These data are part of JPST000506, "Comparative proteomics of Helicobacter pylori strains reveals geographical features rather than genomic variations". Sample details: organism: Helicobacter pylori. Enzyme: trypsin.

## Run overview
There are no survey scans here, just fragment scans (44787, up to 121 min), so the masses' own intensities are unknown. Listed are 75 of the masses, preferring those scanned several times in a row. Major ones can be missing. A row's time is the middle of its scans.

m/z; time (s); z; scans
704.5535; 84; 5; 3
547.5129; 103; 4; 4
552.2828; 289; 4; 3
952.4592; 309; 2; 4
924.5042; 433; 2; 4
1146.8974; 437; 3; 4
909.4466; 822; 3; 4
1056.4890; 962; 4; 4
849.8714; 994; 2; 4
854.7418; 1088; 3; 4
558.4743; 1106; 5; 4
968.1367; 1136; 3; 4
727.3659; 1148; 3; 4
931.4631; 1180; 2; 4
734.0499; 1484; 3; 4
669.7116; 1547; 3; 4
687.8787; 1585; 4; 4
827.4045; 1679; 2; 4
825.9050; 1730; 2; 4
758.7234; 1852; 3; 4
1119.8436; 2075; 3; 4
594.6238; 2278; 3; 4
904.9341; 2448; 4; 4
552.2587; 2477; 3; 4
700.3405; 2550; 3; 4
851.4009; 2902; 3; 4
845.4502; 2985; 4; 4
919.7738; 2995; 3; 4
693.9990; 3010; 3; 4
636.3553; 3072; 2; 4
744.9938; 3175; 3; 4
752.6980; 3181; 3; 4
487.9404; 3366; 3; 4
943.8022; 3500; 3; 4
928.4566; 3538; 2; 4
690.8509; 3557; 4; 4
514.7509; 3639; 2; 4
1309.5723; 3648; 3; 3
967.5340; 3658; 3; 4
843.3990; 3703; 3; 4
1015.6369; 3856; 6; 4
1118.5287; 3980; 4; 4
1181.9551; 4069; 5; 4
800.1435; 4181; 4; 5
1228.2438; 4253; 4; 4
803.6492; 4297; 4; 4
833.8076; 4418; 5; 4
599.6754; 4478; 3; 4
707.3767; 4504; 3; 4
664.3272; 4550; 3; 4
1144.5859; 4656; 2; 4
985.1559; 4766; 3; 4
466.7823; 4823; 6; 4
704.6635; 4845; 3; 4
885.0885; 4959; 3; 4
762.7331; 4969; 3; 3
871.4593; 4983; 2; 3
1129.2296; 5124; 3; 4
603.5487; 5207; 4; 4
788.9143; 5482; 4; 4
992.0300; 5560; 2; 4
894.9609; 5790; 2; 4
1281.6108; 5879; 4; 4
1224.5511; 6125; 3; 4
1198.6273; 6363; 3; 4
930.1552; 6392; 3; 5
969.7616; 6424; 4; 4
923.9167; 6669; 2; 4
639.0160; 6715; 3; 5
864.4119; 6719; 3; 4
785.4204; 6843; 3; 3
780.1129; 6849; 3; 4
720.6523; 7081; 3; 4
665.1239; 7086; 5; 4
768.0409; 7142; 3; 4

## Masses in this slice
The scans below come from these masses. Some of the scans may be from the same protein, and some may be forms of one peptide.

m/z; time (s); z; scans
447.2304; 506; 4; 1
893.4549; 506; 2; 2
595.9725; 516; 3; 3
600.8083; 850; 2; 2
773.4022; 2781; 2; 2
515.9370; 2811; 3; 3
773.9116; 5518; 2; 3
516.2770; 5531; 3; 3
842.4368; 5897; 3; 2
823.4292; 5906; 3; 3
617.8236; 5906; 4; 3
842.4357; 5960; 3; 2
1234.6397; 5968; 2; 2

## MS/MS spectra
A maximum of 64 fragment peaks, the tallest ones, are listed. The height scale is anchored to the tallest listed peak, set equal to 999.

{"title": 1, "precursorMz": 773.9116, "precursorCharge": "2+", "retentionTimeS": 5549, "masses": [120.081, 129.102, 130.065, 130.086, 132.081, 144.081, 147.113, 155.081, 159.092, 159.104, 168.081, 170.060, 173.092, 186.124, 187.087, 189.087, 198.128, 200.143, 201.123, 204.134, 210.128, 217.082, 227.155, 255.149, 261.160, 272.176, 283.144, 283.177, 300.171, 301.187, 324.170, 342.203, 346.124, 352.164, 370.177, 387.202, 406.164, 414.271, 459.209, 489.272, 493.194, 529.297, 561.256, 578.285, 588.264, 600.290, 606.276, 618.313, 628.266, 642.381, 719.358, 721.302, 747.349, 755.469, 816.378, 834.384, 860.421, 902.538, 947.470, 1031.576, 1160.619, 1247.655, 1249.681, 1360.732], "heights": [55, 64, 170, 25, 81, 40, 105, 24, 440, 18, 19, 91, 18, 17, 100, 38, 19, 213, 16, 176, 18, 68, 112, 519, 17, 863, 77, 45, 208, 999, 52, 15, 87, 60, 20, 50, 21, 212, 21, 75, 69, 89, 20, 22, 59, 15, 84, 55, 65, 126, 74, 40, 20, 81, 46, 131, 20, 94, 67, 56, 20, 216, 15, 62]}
Fragment matches: none
What it could be: no peptide assigned

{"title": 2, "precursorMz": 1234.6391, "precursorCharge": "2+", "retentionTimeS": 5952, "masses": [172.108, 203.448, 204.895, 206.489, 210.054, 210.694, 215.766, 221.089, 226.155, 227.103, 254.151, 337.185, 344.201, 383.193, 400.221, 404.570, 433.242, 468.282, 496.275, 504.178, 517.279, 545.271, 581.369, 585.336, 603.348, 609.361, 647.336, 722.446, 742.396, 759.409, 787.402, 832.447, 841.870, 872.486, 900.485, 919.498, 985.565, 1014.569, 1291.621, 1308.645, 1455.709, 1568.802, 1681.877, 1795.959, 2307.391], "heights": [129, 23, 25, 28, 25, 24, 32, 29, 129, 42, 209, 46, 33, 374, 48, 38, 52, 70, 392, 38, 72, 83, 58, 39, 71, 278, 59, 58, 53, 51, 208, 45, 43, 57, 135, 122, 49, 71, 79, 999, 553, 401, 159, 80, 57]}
Fragment matches: 227.103 -> int. PE | 254.151 -> int. PGV | 383.193 -> int. PGVE | 400.221 -> int. TQGL | 433.242 -> y4 | 496.275 -> int. PGVEL | 517.279 -> a6 | 545.271 -> b6 | 585.336 -> y6-H2O | 603.348 -> y6 | 609.361 -> int. PGVELI | 759.409 -> a8 | 787.402 -> b8 | 832.447 -> y8 | 872.486 -> a9 | 900.485 -> b9 | 919.498 -> y9 | 1291.621 -> y12-NH3 | 1308.645 -> y12 | 1455.709 -> y13 | 1568.802 -> y14 | 1681.877 -> y15
What it could be:
- AGYPGVELIIFPEYSTQGLNTAK	highly likely
Source protein: Formamidase (amiF, O25836)

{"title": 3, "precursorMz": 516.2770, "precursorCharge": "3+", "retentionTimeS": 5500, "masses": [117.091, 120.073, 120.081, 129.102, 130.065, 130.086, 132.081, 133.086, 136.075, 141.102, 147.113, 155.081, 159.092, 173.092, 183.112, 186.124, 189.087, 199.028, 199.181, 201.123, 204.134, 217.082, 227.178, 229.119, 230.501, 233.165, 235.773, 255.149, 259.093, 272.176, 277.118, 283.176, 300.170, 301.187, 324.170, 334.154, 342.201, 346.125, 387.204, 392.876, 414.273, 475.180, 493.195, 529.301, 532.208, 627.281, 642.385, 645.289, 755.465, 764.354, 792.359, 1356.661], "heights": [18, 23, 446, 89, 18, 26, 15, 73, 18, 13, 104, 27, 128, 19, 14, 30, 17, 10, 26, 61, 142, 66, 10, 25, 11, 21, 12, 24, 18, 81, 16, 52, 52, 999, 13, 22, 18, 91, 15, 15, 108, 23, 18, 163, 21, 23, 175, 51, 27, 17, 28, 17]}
Fragment matches: none
What it could be: no reliable match

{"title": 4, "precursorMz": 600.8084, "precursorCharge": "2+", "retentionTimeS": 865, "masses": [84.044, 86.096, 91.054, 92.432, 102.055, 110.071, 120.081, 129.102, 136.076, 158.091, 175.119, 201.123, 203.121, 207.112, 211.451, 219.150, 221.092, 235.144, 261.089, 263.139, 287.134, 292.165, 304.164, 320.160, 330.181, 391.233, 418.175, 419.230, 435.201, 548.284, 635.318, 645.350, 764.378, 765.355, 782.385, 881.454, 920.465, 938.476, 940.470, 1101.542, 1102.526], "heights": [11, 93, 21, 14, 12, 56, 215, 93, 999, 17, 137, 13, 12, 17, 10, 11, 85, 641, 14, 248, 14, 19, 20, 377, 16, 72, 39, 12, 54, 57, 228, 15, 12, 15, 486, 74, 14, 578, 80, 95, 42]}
Fragment matches: 84.044 -> immonium E-H2O | 86.096 -> immonium L/I | 102.055 -> immonium E | 120.081 -> immonium F | 136.076 -> immonium Y | 158.091 -> y1-NH3 | 175.119 -> y1 | 201.123 -> int. SI | 221.092 -> int. YG | 235.144 -> a2 | 261.089 -> int. ME | 263.139 -> b2 | 287.134 -> y2-NH3 | 292.165 -> a3 | 304.164 -> y2 | 320.160 -> b3 | 391.233 -> a4 | 418.175 -> y3-NH3 | 419.230 -> b4 | 435.201 -> y3 | 548.284 -> y4 | 635.318 -> y5 | 764.378 -> y6-H2O | 765.355 -> y6-NH3 | 782.385 -> y6 | 881.454 -> y7 | 920.465 -> y8-H2O | 938.476 -> y8 | 1101.542 -> y9
What it could be:
- VYGVFSIMER	almost certain
Source protein: Formamidase (amiF, O25836)

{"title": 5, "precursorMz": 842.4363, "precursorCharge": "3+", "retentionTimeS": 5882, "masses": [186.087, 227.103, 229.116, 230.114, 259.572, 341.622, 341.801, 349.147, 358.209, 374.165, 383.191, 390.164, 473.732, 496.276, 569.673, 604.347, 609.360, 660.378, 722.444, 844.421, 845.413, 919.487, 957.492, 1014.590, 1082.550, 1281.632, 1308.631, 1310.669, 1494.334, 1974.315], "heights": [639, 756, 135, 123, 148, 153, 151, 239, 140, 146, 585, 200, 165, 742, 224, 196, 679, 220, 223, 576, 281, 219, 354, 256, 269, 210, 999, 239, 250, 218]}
Fragment matches: 186.087 -> b2 | 349.147 -> b3 | 358.209 -> int. IFP | 374.165 -> int. STQG | 383.191 -> int. PGVE | 390.164 -> int. PEY | 496.276 -> int. PGVEL | 609.360 -> int. PGVELI | 844.421 -> b8 | 919.487 -> y9 | 957.492 -> b9 | 1082.550 -> y10 | 1308.631 -> y12
What it could be:
- (cam)-AGYPGVELIIFPEYSTQGLNTAK	about even
Source protein: Formamidase (amiF, O25836), if the peptide is right

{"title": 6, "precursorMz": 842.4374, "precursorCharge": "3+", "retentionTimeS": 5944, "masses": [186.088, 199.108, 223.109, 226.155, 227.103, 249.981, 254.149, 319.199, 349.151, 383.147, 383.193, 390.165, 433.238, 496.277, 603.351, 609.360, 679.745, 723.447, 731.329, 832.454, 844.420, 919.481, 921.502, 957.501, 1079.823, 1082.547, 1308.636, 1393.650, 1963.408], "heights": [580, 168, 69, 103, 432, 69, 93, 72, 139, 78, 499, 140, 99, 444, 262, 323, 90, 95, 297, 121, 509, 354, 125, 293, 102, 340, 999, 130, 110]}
Compared with scan 2, the neutral mass is about 57.03 Da heavier. Recurring here: scan 2's y4, y6, y8, y9 and y12. Moved by the same mass: scan 2's b8 to 844.420, b9 to 957.501.
Fragment matches: 186.088 -> b2 | 199.108 -> int. PE-CO | 227.103 -> int. PE | 254.149 -> int. PGV | 319.199 -> y3 | 349.151 -> b3 | 383.193 -> int. PGVE | 390.165 -> int. PEY | 433.238 -> y4 | 496.277 -> int. PGVEL | 603.351 -> y6 | 609.360 -> int. PGVELI | 731.329 -> b7 | 832.454 -> y8 | 844.420 -> b8 | 919.481 -> y9 | 957.501 -> b9 | 1082.547 -> y10 | 1308.636 -> y12
What it could be:
- (cam)-AGYPGVELIIFPEYSTQGLNTAK	more likely than not
Source protein: Formamidase (amiF, O25836), if the peptide is right

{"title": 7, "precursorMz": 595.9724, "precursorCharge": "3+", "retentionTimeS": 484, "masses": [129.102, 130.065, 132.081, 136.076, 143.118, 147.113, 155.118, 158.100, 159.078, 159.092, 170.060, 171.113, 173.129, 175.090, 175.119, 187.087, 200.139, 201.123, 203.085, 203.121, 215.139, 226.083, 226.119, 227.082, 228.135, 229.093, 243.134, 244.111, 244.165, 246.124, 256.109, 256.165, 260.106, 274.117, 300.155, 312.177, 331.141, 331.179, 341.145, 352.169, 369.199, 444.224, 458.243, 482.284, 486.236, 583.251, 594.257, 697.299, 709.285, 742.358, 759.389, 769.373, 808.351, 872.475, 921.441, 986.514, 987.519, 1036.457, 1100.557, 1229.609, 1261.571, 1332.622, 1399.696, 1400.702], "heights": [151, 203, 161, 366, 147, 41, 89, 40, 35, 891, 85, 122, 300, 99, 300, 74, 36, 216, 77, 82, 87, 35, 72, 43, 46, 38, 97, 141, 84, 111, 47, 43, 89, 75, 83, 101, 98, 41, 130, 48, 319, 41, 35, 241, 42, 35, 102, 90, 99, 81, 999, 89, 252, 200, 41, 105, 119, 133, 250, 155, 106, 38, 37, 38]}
Fragment matches: 136.076 -> immonium Y | 143.118 -> int. GL-CO | 159.092 -> immonium W | 171.113 -> int. GL | 173.129 -> a2 | 175.119 -> y1 | 200.139 -> int. NI-CO | 201.123 -> b2 | 215.139 -> int. LE-CO | 228.135 -> int. NI | 229.093 -> int. NN | 243.134 -> int. LE | 246.124 -> int. SW-CO | 256.109 -> int. SW-H2O | 274.117 -> int. SW | 300.155 -> int. GLE | 312.177 -> y2 | 331.141 -> int. SWG | 352.169 -> y3-NH3 | 369.199 -> y3 | 444.224 -> b4 | 482.284 -> y4 | 486.236 -> int. WGLE | 742.358 -> y6-NH3 | 759.389 -> y6 | 872.475 -> y7 | 986.514 -> y8 | 987.519 -> y8 isotope | 1100.557 -> y9 | 1229.609 -> y10 | 1399.696 -> y12 | 1400.702 -> y12 isotope
What it could be:
- LSWGLENNIYNLGHR	almost certain
Source protein: Formamidase (amiF, O25836)

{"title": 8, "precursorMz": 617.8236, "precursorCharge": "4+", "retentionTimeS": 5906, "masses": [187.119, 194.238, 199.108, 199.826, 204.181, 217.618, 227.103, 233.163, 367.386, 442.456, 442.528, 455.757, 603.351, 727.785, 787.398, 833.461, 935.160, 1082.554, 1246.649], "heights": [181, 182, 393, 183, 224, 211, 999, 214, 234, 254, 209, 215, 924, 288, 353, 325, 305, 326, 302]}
Fragment matches: 603.351 -> y6 | 787.398 -> b8 | 1082.554 -> y10
What it could be:
- AGYPGVELIIFPEYSTQGLNTAK	about even
Source protein: Formamidase (amiF, O25836), if the peptide is right

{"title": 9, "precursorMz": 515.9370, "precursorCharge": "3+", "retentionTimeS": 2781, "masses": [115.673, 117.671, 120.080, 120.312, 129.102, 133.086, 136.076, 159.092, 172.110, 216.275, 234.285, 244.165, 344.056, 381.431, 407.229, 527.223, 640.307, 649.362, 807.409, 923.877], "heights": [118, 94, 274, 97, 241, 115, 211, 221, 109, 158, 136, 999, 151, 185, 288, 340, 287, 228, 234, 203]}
Fragment matches: 129.102 -> y1-H2O | 136.076 -> immonium Y | 159.092 -> immonium W | 244.165 -> y2 | 407.229 -> y3 | 527.223 -> b4 | 640.307 -> b5 | 649.362 -> y5
What it could be:
- NPWEIVTGEIYPK	almost certain
Source protein: Formamidase (amiF, O25836)

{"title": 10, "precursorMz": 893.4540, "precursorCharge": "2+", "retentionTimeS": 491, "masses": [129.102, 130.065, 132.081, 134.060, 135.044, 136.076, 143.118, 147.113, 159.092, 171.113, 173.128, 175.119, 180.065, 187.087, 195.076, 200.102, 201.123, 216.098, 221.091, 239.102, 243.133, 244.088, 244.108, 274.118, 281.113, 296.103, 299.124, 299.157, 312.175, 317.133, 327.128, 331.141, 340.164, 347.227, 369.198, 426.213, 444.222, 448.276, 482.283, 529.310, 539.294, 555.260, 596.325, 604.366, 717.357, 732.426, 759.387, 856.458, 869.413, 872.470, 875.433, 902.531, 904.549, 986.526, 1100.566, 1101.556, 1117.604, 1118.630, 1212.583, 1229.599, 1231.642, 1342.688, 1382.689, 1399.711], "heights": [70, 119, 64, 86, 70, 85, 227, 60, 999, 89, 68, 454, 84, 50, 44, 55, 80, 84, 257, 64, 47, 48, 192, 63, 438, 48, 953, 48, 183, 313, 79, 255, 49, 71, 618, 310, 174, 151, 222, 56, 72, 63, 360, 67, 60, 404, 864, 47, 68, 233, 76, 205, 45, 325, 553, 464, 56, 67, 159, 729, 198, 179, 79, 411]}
Same neutral mass as scan 7, at another charge and at about the same time. The peaks in common include scan 7's y3, y4, y6, y7, y8, y9, y10 and y12.
Fragment matches: 136.076 -> immonium Y | 143.118 -> int. GL-CO | 159.092 -> immonium W | 171.113 -> int. GL | 173.128 -> a2 | 175.119 -> y1 | 201.123 -> b2 | 243.133 -> int. LE | 244.108 -> int. WG | 274.118 -> int. SW | 312.175 -> y2 | 331.141 -> int. SWG | 369.198 -> y3 | 426.213 -> b4-H2O | 444.222 -> b4 | 482.283 -> y4 | 539.294 -> b5-H2O | 596.325 -> y5 | 759.387 -> y6 | 872.470 -> y7 | 986.526 -> y8 | 1100.566 -> y9 | 1212.583 -> y10-NH3 | 1229.599 -> y10 | 1342.688 -> y11 | 1382.689 -> y12-NH3 | 1399.711 -> y12
What it could be:
- LSWGLENNIYNLGHR	almost certain
Source protein: Formamidase (amiF, O25836)

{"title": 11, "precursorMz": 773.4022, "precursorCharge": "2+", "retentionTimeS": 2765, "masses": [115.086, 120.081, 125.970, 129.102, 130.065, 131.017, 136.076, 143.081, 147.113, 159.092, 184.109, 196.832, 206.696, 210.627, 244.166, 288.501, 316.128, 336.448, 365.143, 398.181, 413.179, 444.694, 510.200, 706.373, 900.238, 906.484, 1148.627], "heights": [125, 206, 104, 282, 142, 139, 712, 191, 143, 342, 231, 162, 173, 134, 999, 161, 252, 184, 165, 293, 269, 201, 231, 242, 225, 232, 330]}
Fragment matches: 129.102 -> y1-H2O | 136.076 -> immonium Y | 147.113 -> y1 | 159.092 -> immonium W | 184.109 -> a2 | 244.166 -> y2 | 316.128 -> int. WE | 398.181 -> b3 | 413.179 -> int. PWE | 510.200 -> b4-NH3 | 706.373 -> y6 | 906.484 -> y8 | 1148.627 -> y10
What it could be:
- NPWEIVTGEIYPK	highly likely
Source protein: Formamidase (amiF, O25836)

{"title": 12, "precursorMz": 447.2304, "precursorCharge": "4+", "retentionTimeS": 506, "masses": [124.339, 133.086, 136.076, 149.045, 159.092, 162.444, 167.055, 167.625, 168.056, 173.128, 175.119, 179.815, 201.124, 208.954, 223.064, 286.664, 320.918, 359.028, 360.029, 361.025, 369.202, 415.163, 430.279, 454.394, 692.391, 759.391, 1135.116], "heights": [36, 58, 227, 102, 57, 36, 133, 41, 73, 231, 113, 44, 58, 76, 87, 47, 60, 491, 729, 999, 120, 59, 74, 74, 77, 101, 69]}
Same neutral mass as scan 10, in a different charge state and at about the same time. Shared peaks include scan 10's b2, y1, y3 and y6.
Fragment matches: 136.076 -> immonium Y | 159.092 -> immonium W | 173.128 -> a2 | 175.119 -> y1 | 201.124 -> b2 | 369.202 -> y3 | 759.391 -> y6
What it could be:
- LSWGLENNIYNLGHR	highly likely
Source protein: Formamidase (amiF, O25836)

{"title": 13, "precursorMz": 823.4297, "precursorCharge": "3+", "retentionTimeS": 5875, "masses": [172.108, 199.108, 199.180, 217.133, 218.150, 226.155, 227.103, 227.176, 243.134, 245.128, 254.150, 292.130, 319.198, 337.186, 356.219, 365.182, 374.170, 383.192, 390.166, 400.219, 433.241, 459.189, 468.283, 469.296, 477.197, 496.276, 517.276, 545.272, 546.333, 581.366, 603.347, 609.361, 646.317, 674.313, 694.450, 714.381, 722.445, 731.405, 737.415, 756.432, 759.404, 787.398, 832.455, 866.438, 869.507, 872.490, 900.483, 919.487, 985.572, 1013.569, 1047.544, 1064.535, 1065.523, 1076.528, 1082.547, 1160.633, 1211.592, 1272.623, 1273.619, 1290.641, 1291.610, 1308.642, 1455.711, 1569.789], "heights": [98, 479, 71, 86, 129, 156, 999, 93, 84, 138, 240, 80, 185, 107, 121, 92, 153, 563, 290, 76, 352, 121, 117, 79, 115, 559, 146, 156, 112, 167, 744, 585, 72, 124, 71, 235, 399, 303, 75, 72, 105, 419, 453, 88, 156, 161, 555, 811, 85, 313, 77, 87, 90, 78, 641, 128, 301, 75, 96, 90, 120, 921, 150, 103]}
Same neutral mass as scan 2, in a different charge state. The peaks in common include that scan's b8, b9, y4, y6, y8, y9, y12 and y13.
Fragment matches: 199.108 -> int. PE-CO | 199.180 -> int. LI-CO | 217.133 -> int. FP-CO | 218.150 -> y2 | 227.103 -> int. PE | 227.176 -> int. LI | 243.134 -> int. EL | 245.128 -> int. FP | 254.150 -> int. PGV | 292.130 -> b3 | 319.198 -> y3 | 356.219 -> int. ELI | 374.170 -> int. FPE | 383.192 -> int. PGVE | 390.166 -> int. PEY | 400.219 -> int. TQGL | 433.241 -> y4 | 477.197 -> int. PEYS | 496.276 -> int. PGVEL | 517.276 -> a6 | 545.272 -> b6 | 603.347 -> y6 | 609.361 -> int. PGVELI | 646.317 -> y12-NH3^2 | 674.313 -> b7 | 714.381 -> y7-NH3 | 731.405 -> y7 | 759.404 -> a8 | 787.398 -> b8 | 832.455 -> y8 | 872.490 -> a9 | 900.483 -> b9 | 919.487 -> y9 | 985.572 -> a10 | 1013.569 -> b10 | 1064.535 -> y10-H2O | 1065.523 -> y10-NH3 | 1082.547 -> y10 | 1160.633 -> b11 | 1211.592 -> y11 | 1290.641 -> y12-H2O | 1291.610 -> y12-NH3 | 1308.642 -> y12 | 1455.711 -> y13
What it could be:
- AGYPGVELIIFPEYSTQGLNTAK	almost certain
Source protein: Formamidase (amiF, O25836)

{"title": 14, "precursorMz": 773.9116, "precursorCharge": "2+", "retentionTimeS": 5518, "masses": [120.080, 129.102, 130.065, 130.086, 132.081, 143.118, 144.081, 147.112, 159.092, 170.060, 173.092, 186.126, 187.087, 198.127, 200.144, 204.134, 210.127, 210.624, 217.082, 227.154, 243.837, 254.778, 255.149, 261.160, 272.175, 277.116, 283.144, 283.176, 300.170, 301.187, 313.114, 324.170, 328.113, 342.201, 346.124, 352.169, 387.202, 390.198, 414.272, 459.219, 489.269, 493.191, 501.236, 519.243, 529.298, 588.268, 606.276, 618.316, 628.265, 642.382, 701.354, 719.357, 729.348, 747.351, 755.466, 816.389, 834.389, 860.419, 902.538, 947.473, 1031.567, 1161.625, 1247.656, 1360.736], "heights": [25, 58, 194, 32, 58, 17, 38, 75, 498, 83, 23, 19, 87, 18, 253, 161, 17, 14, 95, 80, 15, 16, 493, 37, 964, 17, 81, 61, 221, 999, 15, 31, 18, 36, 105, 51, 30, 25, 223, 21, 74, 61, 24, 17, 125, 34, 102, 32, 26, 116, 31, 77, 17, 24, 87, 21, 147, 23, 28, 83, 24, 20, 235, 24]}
Fragment matches: none
What it could be: not identified

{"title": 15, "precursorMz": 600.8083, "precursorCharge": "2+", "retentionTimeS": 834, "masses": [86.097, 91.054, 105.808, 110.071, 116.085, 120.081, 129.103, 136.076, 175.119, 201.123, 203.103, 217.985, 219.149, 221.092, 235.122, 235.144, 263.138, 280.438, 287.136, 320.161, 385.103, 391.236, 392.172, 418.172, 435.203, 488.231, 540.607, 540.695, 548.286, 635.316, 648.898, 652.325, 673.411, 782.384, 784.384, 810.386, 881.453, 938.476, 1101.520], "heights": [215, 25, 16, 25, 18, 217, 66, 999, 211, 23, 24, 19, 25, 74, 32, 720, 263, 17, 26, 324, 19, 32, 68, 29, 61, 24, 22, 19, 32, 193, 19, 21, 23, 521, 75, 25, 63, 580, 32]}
Same precursor as scan 4. Recurring here: that scan's b3, y1, y3, y4, y5, y6, y7 and y8.
Fragment matches: 86.097 -> immonium L/I | 120.081 -> immonium F | 136.076 -> immonium Y | 175.119 -> y1 | 201.123 -> int. SI | 221.092 -> int. YG | 235.144 -> a2 | 263.138 -> b2 | 287.136 -> y2-NH3 | 320.161 -> b3 | 418.172 -> y3-NH3 | 435.203 -> y3 | 548.286 -> y4 | 635.316 -> y5 | 782.384 -> y6 | 881.453 -> y7 | 938.476 -> y8
What it could be:
- VYGVFSIMER	almost certain
Source protein: Formamidase (amiF, O25836)

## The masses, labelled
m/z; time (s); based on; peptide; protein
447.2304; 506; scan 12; LSWGLENNIYNLGHR; amiF
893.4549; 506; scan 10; LSWGLENNIYNLGHR; amiF
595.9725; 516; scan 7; LSWGLENNIYNLGHR; amiF
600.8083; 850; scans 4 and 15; VYGVFSIMER; amiF
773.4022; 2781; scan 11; NPWEIVTGEIYPK; amiF
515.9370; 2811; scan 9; NPWEIVTGEIYPK; amiF
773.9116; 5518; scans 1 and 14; unknown; -
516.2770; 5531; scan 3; unknown; -
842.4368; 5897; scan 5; (cam)-AGYPGVELIIFPEYSTQGLNTAK (only a guess); amiF, if the peptide is right
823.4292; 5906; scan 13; AGYPGVELIIFPEYSTQGLNTAK; amiF
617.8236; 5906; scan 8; AGYPGVELIIFPEYSTQGLNTAK (uncertain); amiF, if the peptide is right
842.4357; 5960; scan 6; (cam)-AGYPGVELIIFPEYSTQGLNTAK (uncertain); amiF, if the peptide is right
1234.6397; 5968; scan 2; AGYPGVELIIFPEYSTQGLNTAK; amiF

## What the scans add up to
- Scans 2, 4, 7, 9, 10, 11, 12, 13 and 15: 4 peptides of Formamidase (amiF, O25836). These scans cover residues 48-70, 97-106, 249-261 and 268-282 of its 334 residues. Scans 5, 6 and 8 may belong here too.